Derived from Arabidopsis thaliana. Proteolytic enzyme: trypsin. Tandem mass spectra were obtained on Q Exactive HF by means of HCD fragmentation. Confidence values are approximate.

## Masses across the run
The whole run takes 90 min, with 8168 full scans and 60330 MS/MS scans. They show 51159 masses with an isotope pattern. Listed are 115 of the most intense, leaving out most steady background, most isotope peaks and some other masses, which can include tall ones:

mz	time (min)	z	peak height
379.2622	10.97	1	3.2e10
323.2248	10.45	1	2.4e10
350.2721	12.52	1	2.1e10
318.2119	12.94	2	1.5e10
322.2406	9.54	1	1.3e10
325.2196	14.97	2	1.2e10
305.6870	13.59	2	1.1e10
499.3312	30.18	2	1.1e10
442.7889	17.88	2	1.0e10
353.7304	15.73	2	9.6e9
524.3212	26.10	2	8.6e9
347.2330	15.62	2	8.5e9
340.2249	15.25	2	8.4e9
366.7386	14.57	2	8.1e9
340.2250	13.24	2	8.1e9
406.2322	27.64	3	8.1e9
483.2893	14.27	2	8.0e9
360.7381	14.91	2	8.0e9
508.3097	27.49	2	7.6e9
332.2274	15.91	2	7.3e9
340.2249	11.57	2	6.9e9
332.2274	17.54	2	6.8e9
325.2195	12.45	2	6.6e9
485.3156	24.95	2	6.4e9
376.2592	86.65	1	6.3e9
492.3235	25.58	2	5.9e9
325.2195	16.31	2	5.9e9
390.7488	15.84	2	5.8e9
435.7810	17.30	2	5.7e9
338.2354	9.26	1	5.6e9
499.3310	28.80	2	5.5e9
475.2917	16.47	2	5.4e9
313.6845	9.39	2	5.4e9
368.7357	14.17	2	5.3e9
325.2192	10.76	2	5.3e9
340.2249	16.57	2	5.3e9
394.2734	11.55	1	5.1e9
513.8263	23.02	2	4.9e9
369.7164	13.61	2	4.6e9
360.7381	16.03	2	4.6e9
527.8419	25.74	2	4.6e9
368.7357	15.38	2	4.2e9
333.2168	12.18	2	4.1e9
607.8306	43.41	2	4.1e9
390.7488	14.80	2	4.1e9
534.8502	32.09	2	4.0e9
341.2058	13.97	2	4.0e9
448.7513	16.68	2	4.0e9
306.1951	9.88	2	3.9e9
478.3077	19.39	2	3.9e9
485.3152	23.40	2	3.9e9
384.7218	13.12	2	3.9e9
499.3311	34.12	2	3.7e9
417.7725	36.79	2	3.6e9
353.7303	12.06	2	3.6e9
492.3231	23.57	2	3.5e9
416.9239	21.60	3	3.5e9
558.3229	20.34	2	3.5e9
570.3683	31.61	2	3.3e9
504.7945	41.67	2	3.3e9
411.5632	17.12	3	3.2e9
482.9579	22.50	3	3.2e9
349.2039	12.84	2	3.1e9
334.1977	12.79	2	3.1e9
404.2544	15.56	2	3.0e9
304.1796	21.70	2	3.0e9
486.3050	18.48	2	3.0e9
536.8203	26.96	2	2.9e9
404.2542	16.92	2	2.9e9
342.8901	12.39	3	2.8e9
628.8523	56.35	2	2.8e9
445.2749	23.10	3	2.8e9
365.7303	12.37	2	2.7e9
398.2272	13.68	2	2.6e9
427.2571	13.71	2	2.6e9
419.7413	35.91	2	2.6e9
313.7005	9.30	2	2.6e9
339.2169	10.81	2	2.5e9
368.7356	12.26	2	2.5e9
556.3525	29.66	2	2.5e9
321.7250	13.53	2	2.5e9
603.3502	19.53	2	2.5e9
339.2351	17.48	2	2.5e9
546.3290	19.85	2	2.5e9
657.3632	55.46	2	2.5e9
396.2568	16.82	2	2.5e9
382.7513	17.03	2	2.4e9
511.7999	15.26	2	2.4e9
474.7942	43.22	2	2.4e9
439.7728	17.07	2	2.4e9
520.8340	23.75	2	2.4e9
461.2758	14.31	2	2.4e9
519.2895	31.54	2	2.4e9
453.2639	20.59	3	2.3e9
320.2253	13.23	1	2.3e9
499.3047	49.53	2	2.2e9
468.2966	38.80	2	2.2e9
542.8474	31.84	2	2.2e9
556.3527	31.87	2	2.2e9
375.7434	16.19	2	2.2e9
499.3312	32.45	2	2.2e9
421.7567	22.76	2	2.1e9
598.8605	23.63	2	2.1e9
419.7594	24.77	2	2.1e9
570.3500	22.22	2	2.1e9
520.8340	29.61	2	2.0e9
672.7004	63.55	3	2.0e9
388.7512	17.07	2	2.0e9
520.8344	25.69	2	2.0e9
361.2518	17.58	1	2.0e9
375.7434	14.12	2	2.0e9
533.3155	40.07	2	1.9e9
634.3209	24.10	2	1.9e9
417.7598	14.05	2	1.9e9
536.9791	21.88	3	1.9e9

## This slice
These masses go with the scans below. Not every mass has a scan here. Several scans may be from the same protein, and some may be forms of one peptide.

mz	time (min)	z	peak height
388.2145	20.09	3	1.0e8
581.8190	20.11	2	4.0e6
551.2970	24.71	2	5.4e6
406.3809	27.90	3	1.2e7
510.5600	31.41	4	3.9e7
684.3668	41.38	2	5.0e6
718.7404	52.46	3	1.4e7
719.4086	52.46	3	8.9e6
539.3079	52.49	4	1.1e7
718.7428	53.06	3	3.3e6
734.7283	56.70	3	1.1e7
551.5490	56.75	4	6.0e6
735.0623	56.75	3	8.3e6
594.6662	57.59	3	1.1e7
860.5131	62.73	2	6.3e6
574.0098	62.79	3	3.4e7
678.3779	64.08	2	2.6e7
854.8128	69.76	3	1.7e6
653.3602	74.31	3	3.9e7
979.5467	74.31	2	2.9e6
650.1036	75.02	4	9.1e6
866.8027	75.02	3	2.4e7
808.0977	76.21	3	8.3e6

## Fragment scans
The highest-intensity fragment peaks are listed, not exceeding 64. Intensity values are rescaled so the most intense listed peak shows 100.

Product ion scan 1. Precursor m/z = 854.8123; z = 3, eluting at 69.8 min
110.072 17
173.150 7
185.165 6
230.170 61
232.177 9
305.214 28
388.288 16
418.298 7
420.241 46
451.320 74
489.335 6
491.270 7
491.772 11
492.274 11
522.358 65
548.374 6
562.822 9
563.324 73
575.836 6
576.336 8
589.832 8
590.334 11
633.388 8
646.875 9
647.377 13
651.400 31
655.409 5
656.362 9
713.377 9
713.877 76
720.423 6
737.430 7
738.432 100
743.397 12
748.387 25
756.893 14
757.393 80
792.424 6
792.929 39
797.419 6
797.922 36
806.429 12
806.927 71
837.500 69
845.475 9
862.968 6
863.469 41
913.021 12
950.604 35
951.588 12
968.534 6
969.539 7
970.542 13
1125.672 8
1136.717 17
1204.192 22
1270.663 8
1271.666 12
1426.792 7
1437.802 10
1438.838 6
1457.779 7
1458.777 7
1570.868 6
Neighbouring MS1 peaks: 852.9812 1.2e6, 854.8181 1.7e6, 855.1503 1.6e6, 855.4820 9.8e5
First choice: [TMTpro]-DGK[TMTpro]TDWDSVIVSEAK[TMTpro]
Reliability: 99%
Source protein: Light-harvesting complex-like protein 3 isotype 2, chloroplastic (LIL3.2, Q6NKS4)
Identified fragments:
- y1, 451.32
- y2, 522.36
- y3, 651.40
- y4, 738.43
- y5, 837.50
- y10, 1437.80
- b1, 420.24
- b5++, 563.32
- b6++, 656.36
- b7++, 713.88
- b8++, 757.39
- b9++, 806.93
- b10++, 863.47
- y3-H2O, 633.39
- y4-H2O, 720.42
- b8-H2O++, 748.39
- b9-H2O++, 797.92
- intact tag, 305.21

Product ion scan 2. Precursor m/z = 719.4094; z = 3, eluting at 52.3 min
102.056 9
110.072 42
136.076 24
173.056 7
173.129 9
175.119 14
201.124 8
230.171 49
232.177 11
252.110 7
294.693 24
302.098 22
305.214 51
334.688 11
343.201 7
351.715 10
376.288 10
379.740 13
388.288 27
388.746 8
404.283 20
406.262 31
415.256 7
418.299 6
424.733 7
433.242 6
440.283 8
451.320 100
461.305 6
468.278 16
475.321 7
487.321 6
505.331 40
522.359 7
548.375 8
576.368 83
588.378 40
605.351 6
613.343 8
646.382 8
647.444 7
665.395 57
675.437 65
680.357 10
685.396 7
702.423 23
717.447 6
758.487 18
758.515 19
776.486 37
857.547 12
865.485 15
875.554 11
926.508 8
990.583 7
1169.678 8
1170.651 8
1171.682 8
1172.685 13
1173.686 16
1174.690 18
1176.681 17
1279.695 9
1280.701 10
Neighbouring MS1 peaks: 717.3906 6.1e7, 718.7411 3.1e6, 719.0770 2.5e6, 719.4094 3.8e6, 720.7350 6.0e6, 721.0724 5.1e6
First choice: [TMTpro]-TVAVTVN[Deamidated]GEIYNHK[TMTpro] via the M+2 peak
Reliability: 90%
Source protein: Asparagine synthetase [glutamine-hydrolyzing] 2 (ASN2, Q9LV77)
Identified fragments:
- y1, 451.32
- y2, 588.38
- y2++, 294.69
- y3, 702.42
- y3++, 351.72
- y4, 865.49
- y4++, 433.24
- b1, 406.26
- b2, 505.33
- b3, 576.37
- b4, 675.44
- b5, 776.49
- b6, 875.55
- b7, 990.58
- y3-NH3, 685.40
- y3-NH3++, 343.20
- y4-NH3++, 424.73
- b2-H2O, 487.32
- b6-H2O, 857.55
- a3, 548.38
- a4, 647.44
- int(N[Deamidated]G), 173.06
- int(VT-CO), 173.13
- int(VT), 201.12
- int(NH), 252.11
- int(N[Deamidated]GE), 302.10
- Imm-E, 102.06
- Imm-H, 110.07
- Imm-Y, 136.08
- intact tag, 305.21

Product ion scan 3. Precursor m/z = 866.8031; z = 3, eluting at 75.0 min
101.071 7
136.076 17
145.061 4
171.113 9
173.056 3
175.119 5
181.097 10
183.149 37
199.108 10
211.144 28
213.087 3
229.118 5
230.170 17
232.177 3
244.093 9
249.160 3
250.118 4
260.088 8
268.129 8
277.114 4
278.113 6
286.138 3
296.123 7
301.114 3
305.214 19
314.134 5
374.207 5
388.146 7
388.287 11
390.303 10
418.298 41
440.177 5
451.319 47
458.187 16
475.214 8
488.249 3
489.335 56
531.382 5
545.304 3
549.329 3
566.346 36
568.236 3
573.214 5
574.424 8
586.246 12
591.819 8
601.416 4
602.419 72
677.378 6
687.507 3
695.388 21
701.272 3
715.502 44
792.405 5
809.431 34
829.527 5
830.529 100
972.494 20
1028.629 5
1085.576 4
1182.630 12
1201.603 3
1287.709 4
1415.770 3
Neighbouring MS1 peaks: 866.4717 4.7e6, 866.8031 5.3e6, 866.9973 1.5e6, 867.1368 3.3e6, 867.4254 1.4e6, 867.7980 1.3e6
First choice: [TMTpro]-LAIIDPTSGDQPLYNEDK[TMTpro] via the M+1 peak
Reliability: 99%
Source protein: Asparagine synthetase [glutamine-hydrolyzing] 2 (ASN2, Q9LV77)
Identified fragments:
- y1, 451.32
- y2, 566.35
- y3, 695.39
- y4, 809.43
- y5, 972.49
- y6, 1085.58
- y7, 1182.63
- y7++, 591.82
- b1, 418.30
- b2, 489.34
- b3, 602.42
- b4, 715.50
- b5, 830.53
- b7, 1028.63
- b10, 1287.71
- b11, 1415.77
- y3-H2O, 677.38
- y4-NH3, 792.41
- a1, 390.30
- a3, 574.42
- a4, 687.51
- int(SG), 145.06
- int(PT-CO), 171.11
- int(GD), 173.06
- int(PT-H2O), 181.10
- int(PL-CO), 183.15
- int(PT), 199.11
- int(PL), 211.14
- int(DP), 213.09
- int(ID), 229.12
- int(DQ), 244.09
- int(YN-CO), 250.12
- int(SGD), 260.09
- int(PTS-H2O), 268.13
- int(YN), 278.11
- int(PTS), 286.14
- int(DPT-H2O), 296.12
- int(GDQ), 301.11
- int(DPT), 314.13
- int(PLY), 374.21
- int(SGDQ), 388.15
- int(PTSGD), 458.19
- int(PLYN), 488.25
- int(PTSGDQ), 586.25
- Imm-Q, 101.07
- Imm-Y, 136.08
- intact tag, 305.21

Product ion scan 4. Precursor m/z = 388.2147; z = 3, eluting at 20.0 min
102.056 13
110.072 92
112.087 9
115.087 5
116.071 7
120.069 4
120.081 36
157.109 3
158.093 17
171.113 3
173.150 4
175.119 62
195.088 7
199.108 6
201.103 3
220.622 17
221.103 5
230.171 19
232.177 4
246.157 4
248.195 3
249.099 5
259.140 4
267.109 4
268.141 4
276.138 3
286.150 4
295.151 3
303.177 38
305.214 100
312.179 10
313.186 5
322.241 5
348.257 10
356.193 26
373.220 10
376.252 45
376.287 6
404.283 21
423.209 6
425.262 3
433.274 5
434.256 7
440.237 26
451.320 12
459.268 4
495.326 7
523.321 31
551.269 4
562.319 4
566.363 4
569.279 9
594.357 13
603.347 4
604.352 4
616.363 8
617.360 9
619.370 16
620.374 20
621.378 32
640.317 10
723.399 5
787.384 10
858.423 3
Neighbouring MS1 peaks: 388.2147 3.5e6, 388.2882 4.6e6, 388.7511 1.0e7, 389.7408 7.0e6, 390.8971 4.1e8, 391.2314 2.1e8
First choice: [TMTpro]-AFAEHGAR
Reliability: 99%
Source protein: Cytochrome P450 98A3 (CYP98A3, O22203)
Identified fragments:
- y1, 175.12
- y2, 246.16
- y3, 303.18
- y4, 440.24
- y4++, 220.62
- y5, 569.28
- y6, 640.32
- y7, 787.38
- b1, 376.25
- b2, 523.32
- b3, 594.36
- b4, 723.40
- y1-H2O, 157.11
- y1-NH3, 158.09
- y3-NH3, 286.15
- y4-NH3, 423.21
- y5-H2O, 551.27
- y5-H2O++, 276.14
- a1, 348.26
- a2, 495.33
- a3, 566.36
- int(HG), 195.09
- int(EH-H2O), 249.10
- int(EH), 267.11
- Imm-E, 102.06
- Imm-H, 110.07
- Imm-R-NH3, 112.09
- Imm-F, 120.08
- intact tag, 305.21

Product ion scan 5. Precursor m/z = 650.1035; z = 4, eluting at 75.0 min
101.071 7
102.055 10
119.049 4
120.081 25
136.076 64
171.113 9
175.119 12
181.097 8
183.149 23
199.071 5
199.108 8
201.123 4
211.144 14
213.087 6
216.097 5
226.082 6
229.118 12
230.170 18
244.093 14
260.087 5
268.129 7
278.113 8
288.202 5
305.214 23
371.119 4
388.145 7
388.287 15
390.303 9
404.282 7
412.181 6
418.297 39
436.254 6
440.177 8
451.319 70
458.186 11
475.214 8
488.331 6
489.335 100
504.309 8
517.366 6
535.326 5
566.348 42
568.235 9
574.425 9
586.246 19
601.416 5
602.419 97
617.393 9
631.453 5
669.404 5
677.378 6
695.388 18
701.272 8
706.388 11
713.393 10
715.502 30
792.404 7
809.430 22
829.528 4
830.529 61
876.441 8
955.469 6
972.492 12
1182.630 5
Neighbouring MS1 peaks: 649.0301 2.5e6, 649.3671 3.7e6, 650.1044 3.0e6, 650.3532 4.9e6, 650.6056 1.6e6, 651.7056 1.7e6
First choice: [TMTpro]-LAIIDPTSGDQPLYNEDK[TMTpro]
Reliability: 99%
Source protein: Asparagine synthetase [glutamine-hydrolyzing] 2 (ASN2, Q9LV77)
Identified fragments:
- y1, 451.32
- y2, 566.35
- y3, 695.39
- y4, 809.43
- y5, 972.49
- y7, 1182.63
- b1, 418.30
- b2, 489.34
- b3, 602.42
- b4, 715.50
- b5, 830.53
- y3-H2O, 677.38
- y4-NH3, 792.40
- y5-NH3, 955.47
- a1, 390.30
- a3, 574.43
- int(PT-CO), 171.11
- int(PT-H2O), 181.10
- int(PL-CO), 183.15
- int(PT), 199.11
- int(ID-CO), 201.12
- int(PL), 211.14
- int(DP), 213.09
- int(DQ-CO), 216.10
- int(ID), 229.12
- int(DQ), 244.09
- int(SGD), 260.09
- int(YN), 278.11
- int(SGDQ), 388.15
- int(PTSGD), 458.19
- int(PTSGDQ), 586.25
- Imm-Q, 101.07
- Imm-E, 102.06
- Imm-Y, 136.08
- intact tag, 305.21

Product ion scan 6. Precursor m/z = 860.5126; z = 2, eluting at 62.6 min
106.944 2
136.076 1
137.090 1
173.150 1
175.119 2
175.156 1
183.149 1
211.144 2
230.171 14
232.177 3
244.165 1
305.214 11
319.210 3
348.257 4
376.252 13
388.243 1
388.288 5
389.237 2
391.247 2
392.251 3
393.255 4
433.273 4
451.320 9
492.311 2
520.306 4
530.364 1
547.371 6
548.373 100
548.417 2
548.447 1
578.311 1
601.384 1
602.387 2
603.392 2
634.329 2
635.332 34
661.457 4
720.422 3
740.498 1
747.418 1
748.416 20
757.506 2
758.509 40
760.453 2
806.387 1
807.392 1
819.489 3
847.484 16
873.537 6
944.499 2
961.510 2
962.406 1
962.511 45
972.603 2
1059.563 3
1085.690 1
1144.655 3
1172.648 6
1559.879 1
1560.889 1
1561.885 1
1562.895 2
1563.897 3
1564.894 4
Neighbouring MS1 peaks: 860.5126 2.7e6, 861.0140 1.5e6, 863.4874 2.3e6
First choice: [TMTpro]-AGSDLVDPLPK[TMTpro]
Reliability: 99%
Source protein: Asparagine synthetase [glutamine-hydrolyzing] 2 (ASN2, Q9LV77)
Identified fragments:
- y1, 451.32
- y2, 548.37
- y3, 661.46
- y4, 758.51
- y5, 873.54
- y6, 972.60
- y7, 1085.69
- b1, 376.25
- b2, 433.27
- b3, 520.31
- b4, 635.33
- b5, 748.42
- b6, 847.48
- b7, 962.51
- b8, 1059.56
- b9, 1172.65
- y2-H2O, 530.36
- y4-H2O, 740.50
- b7-H2O, 944.50
- a1, 348.26
- a3, 492.31
- a5, 720.42
- a6, 819.49
- a9, 1144.66
- int(PL-CO), 183.15
- int(PL), 211.14
- intact tag, 305.21

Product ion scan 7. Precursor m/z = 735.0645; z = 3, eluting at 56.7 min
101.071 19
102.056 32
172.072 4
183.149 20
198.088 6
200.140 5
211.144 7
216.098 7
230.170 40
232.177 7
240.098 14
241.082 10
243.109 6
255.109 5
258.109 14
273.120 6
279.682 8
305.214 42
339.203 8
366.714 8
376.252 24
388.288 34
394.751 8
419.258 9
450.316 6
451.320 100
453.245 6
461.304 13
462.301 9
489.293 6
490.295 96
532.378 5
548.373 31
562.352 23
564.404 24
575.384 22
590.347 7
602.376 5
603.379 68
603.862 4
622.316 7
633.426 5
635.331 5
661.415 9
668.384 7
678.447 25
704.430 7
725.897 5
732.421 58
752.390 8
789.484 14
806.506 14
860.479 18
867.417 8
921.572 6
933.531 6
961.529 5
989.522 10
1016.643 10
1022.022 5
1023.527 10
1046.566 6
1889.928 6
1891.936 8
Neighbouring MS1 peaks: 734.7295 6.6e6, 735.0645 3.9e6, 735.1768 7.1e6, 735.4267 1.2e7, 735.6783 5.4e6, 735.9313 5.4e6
First choice: [TMTpro]-NAFDDEERPYLPK[TMTpro] via the M+1 peak
Reliability: 99%
Source protein: Asparagine synthetase [glutamine-hydrolyzing] 2 (ASN2, Q9LV77)
Identified fragments:
- y1, 451.32
- y2, 548.37
- y5, 921.57
- y7++, 603.86
- y8++, 668.38
- y9++, 725.90
- b1, 419.26
- b2, 490.30
- b4, 752.39
- b5, 867.42
- y4-H2O, 806.51
- a2, 462.30
- Imm-E, 102.06
- intact tag, 305.21

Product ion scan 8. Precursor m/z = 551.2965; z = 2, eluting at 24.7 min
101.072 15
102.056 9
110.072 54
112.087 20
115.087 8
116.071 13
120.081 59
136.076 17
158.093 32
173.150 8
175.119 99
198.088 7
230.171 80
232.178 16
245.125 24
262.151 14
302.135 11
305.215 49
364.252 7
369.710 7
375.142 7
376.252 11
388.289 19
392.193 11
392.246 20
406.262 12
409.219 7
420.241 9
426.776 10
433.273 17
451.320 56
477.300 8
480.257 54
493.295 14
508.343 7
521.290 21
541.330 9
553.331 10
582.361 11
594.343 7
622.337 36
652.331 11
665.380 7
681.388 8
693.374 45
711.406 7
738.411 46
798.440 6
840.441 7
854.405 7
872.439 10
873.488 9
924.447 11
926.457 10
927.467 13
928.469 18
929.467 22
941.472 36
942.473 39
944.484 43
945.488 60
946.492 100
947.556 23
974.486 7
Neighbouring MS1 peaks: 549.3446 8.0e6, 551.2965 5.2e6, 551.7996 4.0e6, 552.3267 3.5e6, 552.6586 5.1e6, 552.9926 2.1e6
First choice: [TMTpro]-STEAFSR
Reliability: 99%
Source protein: Cytochrome P450 98A3 (CYP98A3, O22203)
Identified fragments:
- y1, 175.12
- y2, 262.15
- y3, 409.22
- y4, 480.26
- b1, 392.25
- b2, 493.30
- b3, 622.34
- b4, 693.37
- b5, 840.44
- b6, 927.47
- y1-NH3, 158.09
- y2-NH3, 245.13
- y3-NH3, 392.19
- a1, 364.25
- a3, 594.34
- a4, 665.38
- int(TEA), 302.14
- Imm-E, 102.06
- Imm-R-NH3, 112.09
- Imm-F, 120.08
- intact tag, 305.22

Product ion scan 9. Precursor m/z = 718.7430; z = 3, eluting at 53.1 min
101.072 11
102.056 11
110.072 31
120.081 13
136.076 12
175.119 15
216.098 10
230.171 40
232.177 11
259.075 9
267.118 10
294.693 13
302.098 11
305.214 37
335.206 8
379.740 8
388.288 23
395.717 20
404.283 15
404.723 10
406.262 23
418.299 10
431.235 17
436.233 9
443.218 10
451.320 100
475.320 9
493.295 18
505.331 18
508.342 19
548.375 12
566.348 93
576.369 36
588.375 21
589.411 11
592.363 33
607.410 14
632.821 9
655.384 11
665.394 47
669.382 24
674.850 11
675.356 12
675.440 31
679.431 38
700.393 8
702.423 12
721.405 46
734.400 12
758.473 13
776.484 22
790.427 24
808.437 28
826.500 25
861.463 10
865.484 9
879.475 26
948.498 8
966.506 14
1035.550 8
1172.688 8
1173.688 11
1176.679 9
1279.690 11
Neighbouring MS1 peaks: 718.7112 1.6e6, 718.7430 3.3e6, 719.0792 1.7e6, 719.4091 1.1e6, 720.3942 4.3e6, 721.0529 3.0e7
First choice: [TMTpro]-TVAVTVN[Deamidated]GEIYNHK[TMTpro]
Reliability: 70%
Competing matches: [TMTpro]-TVAVTVNGEIYNHK[TMTpro] via the M+1 peak 20%
A deamidated peptide is hard to tell from a heavier isotope of the unmodified one.
Source protein: Asparagine synthetase [glutamine-hydrolyzing] 2 (ASN2, Q9LV77)
Identified fragments (first sequence):
- y1, 451.32
- y2, 588.38
- y2++, 294.69
- y3, 702.42
- y4, 865.48
- b1, 406.26
- b2, 505.33
- b3, 576.37
- b4, 675.44
- b5, 776.48
- b5-H2O, 758.47
- a3, 548.38
- int(N[Deamidated]GE), 302.10
- Imm-E, 102.06
- Imm-H, 110.07
- Imm-Y, 136.08
- intact tag, 305.21

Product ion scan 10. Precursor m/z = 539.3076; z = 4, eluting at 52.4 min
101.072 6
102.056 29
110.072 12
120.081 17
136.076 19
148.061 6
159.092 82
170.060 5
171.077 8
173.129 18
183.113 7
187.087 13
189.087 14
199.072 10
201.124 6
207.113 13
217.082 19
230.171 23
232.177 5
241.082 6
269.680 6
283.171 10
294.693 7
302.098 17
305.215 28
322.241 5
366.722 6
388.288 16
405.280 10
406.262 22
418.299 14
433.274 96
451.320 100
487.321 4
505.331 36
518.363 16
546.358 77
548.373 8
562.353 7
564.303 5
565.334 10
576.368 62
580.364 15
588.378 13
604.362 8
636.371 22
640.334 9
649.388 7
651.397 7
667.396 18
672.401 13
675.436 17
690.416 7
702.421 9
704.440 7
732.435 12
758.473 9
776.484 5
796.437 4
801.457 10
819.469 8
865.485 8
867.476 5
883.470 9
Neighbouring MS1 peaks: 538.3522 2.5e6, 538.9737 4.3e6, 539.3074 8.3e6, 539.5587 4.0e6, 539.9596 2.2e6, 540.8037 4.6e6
First choice: [TMTpro]-TVAVTVN[Deamidated]GEIYNHK[TMTpro]
Reliability: 90%
Source protein: Asparagine synthetase [glutamine-hydrolyzing] 2 (ASN2, Q9LV77)
Identified fragments:
- y1, 451.32
- y2, 588.38
- y2++, 294.69
- y3, 702.42
- y4, 865.49
- y8++, 640.33
- b1, 406.26
- b2, 505.33
- b3, 576.37
- b4, 675.44
- b5, 776.48
- b2-H2O, 487.32
- b5-H2O, 758.47
- a3, 548.37
- int(N[Deamidated]GE), 302.10
- Imm-E, 102.06
- Imm-H, 110.07
- Imm-Y, 136.08
- intact tag, 305.22

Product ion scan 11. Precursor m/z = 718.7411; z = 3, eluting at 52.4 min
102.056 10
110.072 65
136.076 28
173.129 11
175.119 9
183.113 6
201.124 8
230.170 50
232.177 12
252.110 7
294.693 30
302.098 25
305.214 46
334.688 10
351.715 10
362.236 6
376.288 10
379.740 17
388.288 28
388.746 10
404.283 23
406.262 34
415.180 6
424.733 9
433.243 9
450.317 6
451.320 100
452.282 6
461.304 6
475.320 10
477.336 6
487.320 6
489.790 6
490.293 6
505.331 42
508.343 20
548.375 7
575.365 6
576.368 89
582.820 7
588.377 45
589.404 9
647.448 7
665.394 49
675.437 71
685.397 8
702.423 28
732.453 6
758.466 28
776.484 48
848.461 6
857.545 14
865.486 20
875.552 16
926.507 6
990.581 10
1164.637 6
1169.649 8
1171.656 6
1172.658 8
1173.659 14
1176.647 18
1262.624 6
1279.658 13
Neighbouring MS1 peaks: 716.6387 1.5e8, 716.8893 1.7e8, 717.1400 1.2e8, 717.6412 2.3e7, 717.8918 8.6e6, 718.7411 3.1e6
Same neutral mass as scan 10, in a different charge state and at about the same time. Shared peaks include scan 10's b3, b4, b5, y1, y2, y2++, y3 and y4.
First choice: [TMTpro]-TVAVTVN[Deamidated]GEIYNHK[TMTpro]
Reliability: 99%
Source protein: Asparagine synthetase [glutamine-hydrolyzing] 2 (ASN2, Q9LV77)
Identified fragments:
- y1, 451.32
- y2, 588.38
- y2++, 294.69
- y3, 702.42
- y3++, 351.72
- y4, 865.49
- y4++, 433.24
- y5++, 489.79
- y7, 1164.64
- y7++, 582.82
- y8, 1279.66
- b1, 406.26
- b2, 505.33
- b3, 576.37
- b4, 675.44
- b5, 776.48
- b6, 875.55
- b7, 990.58
- b9, 1176.65
- y3-NH3, 685.40
- y4-NH3, 848.46
- y4-NH3++, 424.73
- y8-NH3, 1262.62
- b2-H2O, 487.32
- b6-H2O, 857.55
- a2, 477.34
- a3, 548.38
- int(VT-CO), 173.13
- int(VT-H2O), 183.11
- int(VT), 201.12
- int(NH), 252.11
- int(N[Deamidated]GE), 302.10
- int(N[Deamidated]GEI), 415.18
- Imm-E, 102.06
- Imm-H, 110.07
- Imm-Y, 136.08
- intact tag, 305.21
- y5++ isotope, 490.29

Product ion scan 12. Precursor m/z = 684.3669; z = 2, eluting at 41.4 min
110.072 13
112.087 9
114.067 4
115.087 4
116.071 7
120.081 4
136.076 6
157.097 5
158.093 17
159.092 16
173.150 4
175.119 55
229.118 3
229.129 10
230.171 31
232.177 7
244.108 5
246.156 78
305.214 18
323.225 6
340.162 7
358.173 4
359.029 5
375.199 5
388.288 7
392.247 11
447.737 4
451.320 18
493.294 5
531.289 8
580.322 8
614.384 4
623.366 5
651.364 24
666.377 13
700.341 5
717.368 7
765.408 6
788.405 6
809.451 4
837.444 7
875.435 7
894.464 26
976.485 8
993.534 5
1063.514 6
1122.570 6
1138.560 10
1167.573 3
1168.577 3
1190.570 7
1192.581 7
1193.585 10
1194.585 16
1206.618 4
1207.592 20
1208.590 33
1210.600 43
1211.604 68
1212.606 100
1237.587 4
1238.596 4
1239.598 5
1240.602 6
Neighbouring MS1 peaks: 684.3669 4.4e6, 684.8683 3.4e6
First choice: [TMTpro]-STSAWGVEAR
Reliability: 99%
Source protein: Asparagine synthetase [glutamine-hydrolyzing] 2 (ASN2, Q9LV77) (or a close relative)
Identified fragments:
- y1, 175.12
- y2, 246.16
- y3, 375.20
- y5, 531.29
- y6, 717.37
- y7, 788.41
- y8, 875.44
- y9, 976.49
- b1, 392.25
- b2, 493.29
- b3, 580.32
- b4, 651.36
- b5, 837.44
- b6, 894.46
- b7, 993.53
- b8, 1122.57
- y1-NH3, 158.09
- y2-NH3, 229.13
- y3-NH3, 358.17
- y6-NH3, 700.34
- a4, 623.37
- a5, 809.45
- Imm-R-NH3, 112.09
- Imm-W, 159.09
- intact tag, 305.21

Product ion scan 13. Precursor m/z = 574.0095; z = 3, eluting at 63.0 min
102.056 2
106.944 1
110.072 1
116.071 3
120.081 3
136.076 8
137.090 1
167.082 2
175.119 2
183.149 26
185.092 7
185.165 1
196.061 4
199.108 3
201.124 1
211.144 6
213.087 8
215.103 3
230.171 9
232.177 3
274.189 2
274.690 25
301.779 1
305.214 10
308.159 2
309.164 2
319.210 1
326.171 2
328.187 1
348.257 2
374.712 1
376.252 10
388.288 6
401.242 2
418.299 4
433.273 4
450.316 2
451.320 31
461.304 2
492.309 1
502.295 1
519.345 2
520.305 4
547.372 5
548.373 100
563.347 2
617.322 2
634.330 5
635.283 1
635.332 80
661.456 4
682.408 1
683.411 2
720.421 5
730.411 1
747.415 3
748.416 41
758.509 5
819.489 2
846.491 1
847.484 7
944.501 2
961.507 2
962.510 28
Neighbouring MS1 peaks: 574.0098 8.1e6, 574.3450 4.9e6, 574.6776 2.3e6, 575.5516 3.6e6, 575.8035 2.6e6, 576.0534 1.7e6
Same neutral mass as scan 6, in a different charge state and at about the same time. Shared peaks include that scan's b4, b5, b6, b7, y1, y2, y3 and y4.
First choice: [TMTpro]-AGSDLVDPLPK[TMTpro]
Reliability: 99%
Source protein: Asparagine synthetase [glutamine-hydrolyzing] 2 (ASN2, Q9LV77)
Identified fragments:
- y1, 451.32
- y2, 548.37
- y2++, 274.69
- y3, 661.46
- y4, 758.51
- b1, 376.25
- b2, 433.27
- b3, 520.31
- b4, 635.33
- b5, 748.42
- b6, 847.48
- b7, 962.51
- b3-H2O, 502.30
- b4-H2O, 617.32
- b5-H2O, 730.41
- b7-H2O, 944.50
- a1, 348.26
- a3, 492.31
- a5, 720.42
- a6, 819.49
- int(PL-CO), 183.15
- int(DP-CO), 185.09
- int(PL), 211.14
- int(DP), 213.09
- int(VD), 215.10
- int(DPL), 326.17
- int(DLV), 328.19
- intact tag, 305.21

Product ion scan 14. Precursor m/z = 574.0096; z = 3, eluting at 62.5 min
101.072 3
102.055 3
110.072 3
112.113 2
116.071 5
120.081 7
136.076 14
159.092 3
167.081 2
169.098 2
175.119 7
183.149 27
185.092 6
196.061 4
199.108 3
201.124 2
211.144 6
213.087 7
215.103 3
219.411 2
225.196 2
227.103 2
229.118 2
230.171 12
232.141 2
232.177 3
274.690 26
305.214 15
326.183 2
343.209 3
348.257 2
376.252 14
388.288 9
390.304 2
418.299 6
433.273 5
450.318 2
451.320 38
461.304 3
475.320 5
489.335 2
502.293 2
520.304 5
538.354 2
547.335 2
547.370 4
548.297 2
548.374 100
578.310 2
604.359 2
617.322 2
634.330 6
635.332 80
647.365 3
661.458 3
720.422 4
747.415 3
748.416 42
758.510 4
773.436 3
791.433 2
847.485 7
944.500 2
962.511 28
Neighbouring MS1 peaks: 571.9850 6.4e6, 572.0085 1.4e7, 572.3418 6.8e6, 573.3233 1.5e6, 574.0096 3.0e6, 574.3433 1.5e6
Same precursor as scan 13. Shared peaks include scan 13's b5, b6, b7, y1, y2, y2++, y3 and y4.
First choice: [TMTpro]-AGSDLVDPLPK[TMTpro]
Reliability: 99%
Source protein: Asparagine synthetase [glutamine-hydrolyzing] 2 (ASN2, Q9LV77)
Identified fragments:
- y1, 451.32
- y2, 548.37
- y2++, 274.69
- y3, 661.46
- y4, 758.51
- b1, 376.25
- b2, 433.27
- b3, 520.30
- b4, 635.33
- b5, 748.42
- b6, 847.49
- b7, 962.51
- b3-H2O, 502.29
- b4-H2O, 617.32
- b7-H2O, 944.50
- a1, 348.26
- a5, 720.42
- int(PL-CO), 183.15
- int(DP-CO), 185.09
- int(DL-CO), 201.12
- int(PL), 211.14
- int(DP), 213.09
- int(VD), 215.10
- int(DL), 229.12
- intact tag, 305.21

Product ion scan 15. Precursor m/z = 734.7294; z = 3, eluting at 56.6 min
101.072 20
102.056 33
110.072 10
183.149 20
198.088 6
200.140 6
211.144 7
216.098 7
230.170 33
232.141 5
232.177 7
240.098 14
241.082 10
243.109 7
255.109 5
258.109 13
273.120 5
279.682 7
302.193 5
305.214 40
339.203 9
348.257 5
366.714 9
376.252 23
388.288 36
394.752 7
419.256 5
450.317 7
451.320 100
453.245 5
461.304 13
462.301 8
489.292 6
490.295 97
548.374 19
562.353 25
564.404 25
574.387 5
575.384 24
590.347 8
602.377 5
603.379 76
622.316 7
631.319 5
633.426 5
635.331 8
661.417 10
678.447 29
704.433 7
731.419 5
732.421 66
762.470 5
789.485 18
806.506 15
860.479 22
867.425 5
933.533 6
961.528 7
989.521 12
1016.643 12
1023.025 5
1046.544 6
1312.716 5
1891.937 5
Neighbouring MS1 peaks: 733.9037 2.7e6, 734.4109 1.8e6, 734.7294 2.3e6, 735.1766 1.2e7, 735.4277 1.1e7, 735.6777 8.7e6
First choice: [TMTpro]-NAFDDEERPYLPK[TMTpro]
Reliability: 90%
Source protein: Asparagine synthetase [glutamine-hydrolyzing] 2 (ASN2, Q9LV77)
Identified fragments:
- y1, 451.32
- y2, 548.37
- b1, 419.26
- b2, 490.30
- b5, 867.43
- a2, 462.30
- Imm-E, 102.06
- intact tag, 305.21
Likely interfering peptide: [TMTpro]-ANIEQEGNTVK[TMTpro]EPIQNIK[TMTpro]/4 at m/z 735.18, with y2 564.40, b3 603.38, y3 678.45, b4 732.42, y4 806.51, b5 860.48, b6 989.52, y6 1016.64, b7 1046.54

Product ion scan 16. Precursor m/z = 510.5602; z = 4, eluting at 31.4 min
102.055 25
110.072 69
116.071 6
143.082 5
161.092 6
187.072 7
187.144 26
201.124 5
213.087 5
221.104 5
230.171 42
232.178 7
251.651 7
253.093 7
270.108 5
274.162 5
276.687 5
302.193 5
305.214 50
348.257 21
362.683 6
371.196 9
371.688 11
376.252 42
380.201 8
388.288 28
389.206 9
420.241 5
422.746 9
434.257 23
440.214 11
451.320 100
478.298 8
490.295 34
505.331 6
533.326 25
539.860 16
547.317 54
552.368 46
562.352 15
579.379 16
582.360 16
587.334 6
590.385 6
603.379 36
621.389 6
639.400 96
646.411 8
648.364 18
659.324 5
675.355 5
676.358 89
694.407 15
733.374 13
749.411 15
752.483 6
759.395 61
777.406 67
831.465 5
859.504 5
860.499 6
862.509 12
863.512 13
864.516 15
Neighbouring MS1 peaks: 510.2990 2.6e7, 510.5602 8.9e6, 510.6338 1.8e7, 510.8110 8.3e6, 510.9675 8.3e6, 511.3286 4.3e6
First choice: [TMTpro]-EVLK[TMTpro]EHDQK[TMTpro] via the M+1 peak
Reliability: 99%
Source protein: Cytochrome P450 98A3 (CYP98A3, O22203)
Identified fragments:
- y1, 451.32
- y2, 579.38
- y3, 694.41
- y4, 831.47
- b1, 434.26
- b2, 533.33
- b3, 646.41
- b4++, 539.86
- y2-NH3, 562.35
- a2, 505.33
- Imm-E, 102.06
- Imm-H, 110.07
- intact tag, 305.21

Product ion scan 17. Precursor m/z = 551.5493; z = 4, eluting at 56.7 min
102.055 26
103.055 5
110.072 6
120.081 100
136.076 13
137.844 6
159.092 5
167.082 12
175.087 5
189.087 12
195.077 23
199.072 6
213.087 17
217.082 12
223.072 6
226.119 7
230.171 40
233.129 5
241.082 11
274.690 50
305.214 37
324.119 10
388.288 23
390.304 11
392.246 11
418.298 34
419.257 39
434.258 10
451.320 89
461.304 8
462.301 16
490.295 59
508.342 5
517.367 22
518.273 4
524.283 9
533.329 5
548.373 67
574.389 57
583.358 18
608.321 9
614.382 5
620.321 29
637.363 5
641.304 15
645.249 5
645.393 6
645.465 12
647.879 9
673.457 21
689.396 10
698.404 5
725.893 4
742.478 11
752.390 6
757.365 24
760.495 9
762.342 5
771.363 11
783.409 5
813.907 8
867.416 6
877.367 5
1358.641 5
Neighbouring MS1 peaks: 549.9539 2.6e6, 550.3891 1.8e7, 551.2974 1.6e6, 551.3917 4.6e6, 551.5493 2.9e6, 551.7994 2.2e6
First choice: [TMTpro]-NAFDDEERPYLPK[TMTpro] via the M+1 peak
Reliability: 99%
Source protein: Asparagine synthetase [glutamine-hydrolyzing] 2 (ASN2, Q9LV77)
Identified fragments:
- y1, 451.32
- y2, 548.37
- y2++, 274.69
- y9++, 725.89
- y10++, 783.41
- b1, 419.26
- b2, 490.30
- b3, 637.36
- b4, 752.39
- b5, 867.42
- b8++, 641.30
- b10++, 771.36
- a2, 462.30
- Imm-E, 102.06
- Imm-F, 120.08
- Imm-Y, 136.08
- intact tag, 305.21

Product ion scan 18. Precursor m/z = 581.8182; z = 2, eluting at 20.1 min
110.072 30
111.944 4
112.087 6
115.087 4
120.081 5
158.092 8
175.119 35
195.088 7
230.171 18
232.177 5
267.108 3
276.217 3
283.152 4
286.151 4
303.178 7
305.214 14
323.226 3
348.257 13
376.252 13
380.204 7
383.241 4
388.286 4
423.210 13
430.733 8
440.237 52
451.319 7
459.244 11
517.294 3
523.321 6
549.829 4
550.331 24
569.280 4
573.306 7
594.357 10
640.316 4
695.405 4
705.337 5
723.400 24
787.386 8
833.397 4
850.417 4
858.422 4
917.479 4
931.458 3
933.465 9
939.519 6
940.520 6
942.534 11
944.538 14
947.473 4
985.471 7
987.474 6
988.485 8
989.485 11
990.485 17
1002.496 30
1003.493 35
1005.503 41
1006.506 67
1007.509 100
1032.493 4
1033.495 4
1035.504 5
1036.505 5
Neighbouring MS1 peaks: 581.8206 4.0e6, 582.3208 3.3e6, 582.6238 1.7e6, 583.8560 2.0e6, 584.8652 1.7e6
The same neutral mass as scan 4, at another charge and at about the same time. Shared peaks include that scan's b3, b4, y1, y3, y4, y5, y6 and y7.
First choice: [TMTpro]-AFAEHGAR
Reliability: 99%
Source protein: Cytochrome P450 98A3 (CYP98A3, O22203)
Identified fragments:
- y1, 175.12
- y3, 303.18
- y4, 440.24
- y5, 569.28
- y6, 640.32
- y7, 787.39
- b1, 376.25
- b2, 523.32
- b3, 594.36
- b4, 723.40
- b5++, 430.73
- b6, 917.48
- b6++, 459.24
- y1-NH3, 158.09
- y3-NH3, 286.15
- y4-NH3, 423.21
- a1, 348.26
- a4, 695.41
- prec-NH3++, 573.31
- Imm-H, 110.07
- Imm-R-NH3, 112.09
- Imm-F, 120.08
- intact tag, 305.21

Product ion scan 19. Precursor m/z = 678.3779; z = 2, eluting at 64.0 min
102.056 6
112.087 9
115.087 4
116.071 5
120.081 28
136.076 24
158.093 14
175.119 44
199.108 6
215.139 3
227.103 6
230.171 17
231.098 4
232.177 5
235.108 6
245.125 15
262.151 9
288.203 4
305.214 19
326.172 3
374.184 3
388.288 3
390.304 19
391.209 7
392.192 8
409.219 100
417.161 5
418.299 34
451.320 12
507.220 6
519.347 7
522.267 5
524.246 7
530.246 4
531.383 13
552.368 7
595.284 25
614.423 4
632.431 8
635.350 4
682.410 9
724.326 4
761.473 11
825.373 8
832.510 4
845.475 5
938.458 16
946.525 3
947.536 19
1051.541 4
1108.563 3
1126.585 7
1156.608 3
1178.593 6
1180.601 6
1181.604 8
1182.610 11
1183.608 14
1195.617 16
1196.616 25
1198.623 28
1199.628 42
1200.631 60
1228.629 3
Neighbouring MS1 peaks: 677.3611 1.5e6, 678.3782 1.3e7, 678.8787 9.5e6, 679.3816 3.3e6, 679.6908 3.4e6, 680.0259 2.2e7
First choice: [TMTpro]-ILTEADFSR
Reliability: 99%
Source protein: Cytochrome P450 98A3 (CYP98A3, O22203)
Identified fragments:
- y1, 175.12
- y2, 262.15
- y3, 409.22
- y4, 524.25
- y5, 595.28
- y6, 724.33
- y7, 825.37
- y8, 938.46
- b1, 418.30
- b2, 531.38
- b3, 632.43
- b4, 761.47
- b5, 832.51
- b6, 947.54
- y1-NH3, 158.09
- y2-NH3, 245.13
- y3-H2O, 391.21
- y3-NH3, 392.19
- y4-NH3, 507.22
- b3-H2O, 614.42
- a1, 390.30
- int(LT), 215.14
- int(TE), 231.10
- int(FS), 235.11
- int(TEAD), 417.16
- Imm-E, 102.06
- Imm-R-NH3, 112.09
- Imm-F, 120.08
- intact tag, 305.21

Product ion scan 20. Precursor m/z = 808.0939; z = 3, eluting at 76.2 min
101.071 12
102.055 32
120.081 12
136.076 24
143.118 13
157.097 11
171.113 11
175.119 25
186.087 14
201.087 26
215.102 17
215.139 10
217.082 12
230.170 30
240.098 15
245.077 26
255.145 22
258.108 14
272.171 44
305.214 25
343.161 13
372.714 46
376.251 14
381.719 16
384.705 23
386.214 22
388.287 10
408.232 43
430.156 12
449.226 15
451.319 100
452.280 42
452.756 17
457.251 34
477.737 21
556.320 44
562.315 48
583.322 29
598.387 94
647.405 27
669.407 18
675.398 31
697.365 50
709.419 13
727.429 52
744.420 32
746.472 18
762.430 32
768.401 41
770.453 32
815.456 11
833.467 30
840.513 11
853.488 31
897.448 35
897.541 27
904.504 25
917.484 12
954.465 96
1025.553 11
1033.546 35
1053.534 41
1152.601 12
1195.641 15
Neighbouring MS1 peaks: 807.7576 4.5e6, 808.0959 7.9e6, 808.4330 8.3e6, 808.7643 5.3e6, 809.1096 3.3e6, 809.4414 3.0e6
First choice: [TMTpro]-FMNAEGVVDEQGLEFK[TMTpro] via the M+1 peak
Reliability: 99%
Source protein: Cytochrome P450 98A3 (CYP98A3, O22203)
Identified fragments:
- y1, 451.32
- y2, 598.39
- y3, 727.43
- y4, 840.51
- y5, 897.54
- b1, 452.28
- b2, 583.32
- b3, 697.37
- b4, 768.40
- b5, 897.45
- b6, 954.47
- b7, 1053.53
- b8, 1152.60
- y3-H2O, 709.42
- int(AEG-H2O), 240.10
- int(AEG), 258.11
- int(DEQG), 430.16
- Imm-Q, 101.07
- Imm-E, 102.06
- Imm-F, 120.08
- intact tag, 305.21

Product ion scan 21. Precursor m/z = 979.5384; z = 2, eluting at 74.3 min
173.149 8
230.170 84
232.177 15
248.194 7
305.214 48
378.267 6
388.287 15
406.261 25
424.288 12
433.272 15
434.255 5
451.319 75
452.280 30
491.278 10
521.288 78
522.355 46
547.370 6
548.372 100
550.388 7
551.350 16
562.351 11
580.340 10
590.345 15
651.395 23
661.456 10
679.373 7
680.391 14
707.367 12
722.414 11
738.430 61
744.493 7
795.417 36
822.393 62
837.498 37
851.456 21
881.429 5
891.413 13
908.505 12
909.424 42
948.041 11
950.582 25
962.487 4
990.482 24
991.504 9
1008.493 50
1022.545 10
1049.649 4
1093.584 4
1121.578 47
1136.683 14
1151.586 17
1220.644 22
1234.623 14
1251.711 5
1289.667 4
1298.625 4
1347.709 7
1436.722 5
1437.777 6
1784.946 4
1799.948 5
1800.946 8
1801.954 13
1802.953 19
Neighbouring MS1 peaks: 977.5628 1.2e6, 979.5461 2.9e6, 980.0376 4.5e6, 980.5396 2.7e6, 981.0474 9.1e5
Compared with scan 1, this peptide measures about 604.35 Da lighter. Recurring here: scan 1's y1, y2, y3, y4, y5 and y10.
First choice: [TMTpro]-TDWDSVIVSEAK[TMTpro]
Reliability: 99%
Source protein: Light-harvesting complex-like protein 3 isotype 2, chloroplastic (LIL3.2, Q6NKS4)
Identified fragments:
- y1, 451.32
- y2, 522.36
- y3, 651.40
- y4, 738.43
- y5, 837.50
- y6, 950.58
- y7, 1049.65
- y8, 1136.68
- y9, 1251.71
- y10, 1437.78
- b1, 406.26
- b2, 521.29
- b3, 707.37
- b4, 822.39
- b5, 909.42
- b6, 1008.49
- b7, 1121.58
- b8, 1220.64
- b10, 1436.72
- b5-H2O, 891.41
- b6-H2O, 990.48
- b9-H2O, 1289.67
- a1, 378.27
- a3, 679.37
- a5, 881.43
- a7, 1093.58
- intact tag, 305.21

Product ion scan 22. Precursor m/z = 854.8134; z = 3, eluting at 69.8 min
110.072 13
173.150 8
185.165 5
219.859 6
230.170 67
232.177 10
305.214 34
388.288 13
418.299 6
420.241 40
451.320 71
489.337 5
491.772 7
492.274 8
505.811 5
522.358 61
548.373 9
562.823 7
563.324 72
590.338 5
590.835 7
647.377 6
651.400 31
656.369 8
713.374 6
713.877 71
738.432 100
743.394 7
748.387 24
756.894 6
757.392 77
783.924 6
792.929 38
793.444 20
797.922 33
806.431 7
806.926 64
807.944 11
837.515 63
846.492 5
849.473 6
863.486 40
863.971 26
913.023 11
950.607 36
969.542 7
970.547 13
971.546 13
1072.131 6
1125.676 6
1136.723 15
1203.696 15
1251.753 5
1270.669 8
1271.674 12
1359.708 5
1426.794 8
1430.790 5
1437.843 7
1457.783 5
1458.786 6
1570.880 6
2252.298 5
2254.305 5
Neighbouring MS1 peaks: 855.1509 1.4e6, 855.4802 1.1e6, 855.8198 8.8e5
The same precursor as scan 1 and at about the same time. The peaks in common include that scan's b6++, b7++, b8++, b9++, y1, y2, y3 and y4.
First choice: [TMTpro]-DGK[TMTpro]TDWDSVIVSEAK[TMTpro]
Reliability: 99%
Source protein: Light-harvesting complex-like protein 3 isotype 2, chloroplastic (LIL3.2, Q6NKS4)
Identified fragments:
- y1, 451.32
- y2, 522.36
- y3, 651.40
- y4, 738.43
- b1, 420.24
- b4++, 505.81
- b5++, 563.32
- b6++, 656.37
- b7++, 713.88
- b8++, 757.39
- b9++, 806.93
- b8-H2O++, 748.39
- b9-H2O++, 797.92
- intact tag, 305.21

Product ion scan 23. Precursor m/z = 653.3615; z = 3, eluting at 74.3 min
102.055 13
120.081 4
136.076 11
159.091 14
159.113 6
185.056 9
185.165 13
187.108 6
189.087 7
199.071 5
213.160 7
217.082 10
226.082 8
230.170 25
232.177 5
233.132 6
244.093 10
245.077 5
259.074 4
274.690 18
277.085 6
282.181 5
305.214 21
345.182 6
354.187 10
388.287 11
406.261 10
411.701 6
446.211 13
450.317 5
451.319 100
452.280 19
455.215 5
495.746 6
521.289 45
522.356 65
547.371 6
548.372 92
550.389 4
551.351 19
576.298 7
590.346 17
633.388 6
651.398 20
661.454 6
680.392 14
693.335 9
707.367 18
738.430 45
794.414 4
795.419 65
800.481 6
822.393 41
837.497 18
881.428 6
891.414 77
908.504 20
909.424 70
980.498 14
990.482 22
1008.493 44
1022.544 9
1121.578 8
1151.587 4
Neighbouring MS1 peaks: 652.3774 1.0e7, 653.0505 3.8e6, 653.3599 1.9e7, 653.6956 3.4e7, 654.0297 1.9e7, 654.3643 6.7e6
Same neutral mass as scan 21, at another charge and at about the same time. Recurring here: that scan's b5, b6, b7, y1, y2, y3, y4 and y5.
First choice: [TMTpro]-TDWDSVIVSEAK[TMTpro]
Reliability: 99%
Source protein: Light-harvesting complex-like protein 3 isotype 2, chloroplastic (LIL3.2, Q6NKS4)
Identified fragments:
- y1, 451.32
- y2, 522.36
- y3, 651.40
- y4, 738.43
- y5, 837.50
- b1, 406.26
- b2, 521.29
- b3, 707.37
- b4, 822.39
- b5, 909.42
- b6, 1008.49
- b7, 1121.58
- y3-H2O, 633.39
- b5-H2O, 891.41
- b6-H2O, 990.48
- a5, 881.43
- a6, 980.50
- int(SV-CO), 159.11
- int(VI-CO), 185.17
- int(SV), 187.11
- int(SE-CO), 189.09
- int(SE-H2O), 199.07
- int(VI), 213.16
- int(SE), 217.08
- Imm-E, 102.06
- Imm-W, 159.09
- intact tag, 305.21

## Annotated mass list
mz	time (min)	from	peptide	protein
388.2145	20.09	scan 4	[TMTpro]-AFAEHGAR	CYP98A3
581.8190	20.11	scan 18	[TMTpro]-AFAEHGAR	CYP98A3
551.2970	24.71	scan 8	[TMTpro]-STEAFSR	CYP98A3
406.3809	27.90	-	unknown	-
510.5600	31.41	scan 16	[TMTpro]-EVLK[TMTpro]EHDQK[TMTpro] via the M+1 peak	CYP98A3
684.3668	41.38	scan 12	[TMTpro]-STSAWGVEAR	ASN2 (or a close relative)
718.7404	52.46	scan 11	[TMTpro]-TVAVTVN[Deamidated]GEIYNHK[TMTpro]	ASN2
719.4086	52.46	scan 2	[TMTpro]-TVAVTVN[Deamidated]GEIYNHK[TMTpro] via the M+2 peak	ASN2
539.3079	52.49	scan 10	[TMTpro]-TVAVTVN[Deamidated]GEIYNHK[TMTpro]	ASN2
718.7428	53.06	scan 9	[TMTpro]-TVAVTVN[Deamidated]GEIYNHK[TMTpro] (uncertain)	ASN2
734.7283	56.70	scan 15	[TMTpro]-NAFDDEERPYLPK[TMTpro]	ASN2
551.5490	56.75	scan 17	[TMTpro]-NAFDDEERPYLPK[TMTpro] via the M+1 peak	ASN2
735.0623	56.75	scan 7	[TMTpro]-NAFDDEERPYLPK[TMTpro] via the M+1 peak	ASN2
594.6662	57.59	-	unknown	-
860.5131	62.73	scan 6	[TMTpro]-AGSDLVDPLPK[TMTpro]	ASN2
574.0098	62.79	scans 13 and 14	[TMTpro]-AGSDLVDPLPK[TMTpro]	ASN2
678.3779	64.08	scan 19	[TMTpro]-ILTEADFSR	CYP98A3
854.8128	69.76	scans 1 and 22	[TMTpro]-DGK[TMTpro]TDWDSVIVSEAK[TMTpro]	LIL3.2
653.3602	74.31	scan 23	[TMTpro]-TDWDSVIVSEAK[TMTpro]	LIL3.2
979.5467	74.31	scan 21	[TMTpro]-TDWDSVIVSEAK[TMTpro]	LIL3.2
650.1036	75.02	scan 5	[TMTpro]-LAIIDPTSGDQPLYNEDK[TMTpro]	ASN2
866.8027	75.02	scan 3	[TMTpro]-LAIIDPTSGDQPLYNEDK[TMTpro] via the M+1 peak	ASN2
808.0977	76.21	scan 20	[TMTpro]-FMNAEGVVDEQGLEFK[TMTpro] via the M+1 peak	CYP98A3

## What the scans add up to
- Scans 1, 21, 22 and 23: 2 peptides of Light-harvesting complex-like protein 3 isotype 2, chloroplastic (LIL3.2, Q6NKS4). These scans cover residues 117-131 of its 258 residues.
- Scans 2, 3, 5, 6, 7, 9, 10, 11, 12, 13, 14, 15 and 17: 5 peptides of Asparagine synthetase [glutamine-hydrolyzing] 2 (ASN2, Q9LV77). These scans cover residues 51-82, 386-395, 431-443 and 565-575 of its 578 residues. 1 of the peptides could also come from a close relative.
- Scans 4, 8, 16, 18, 19 and 20: 5 peptides of Cytochrome P450 98A3 (CYP98A3, O22203). These scans cover residues 82-90, 99-105, 191-206, 238-245 and 338-346 of its 508 residues.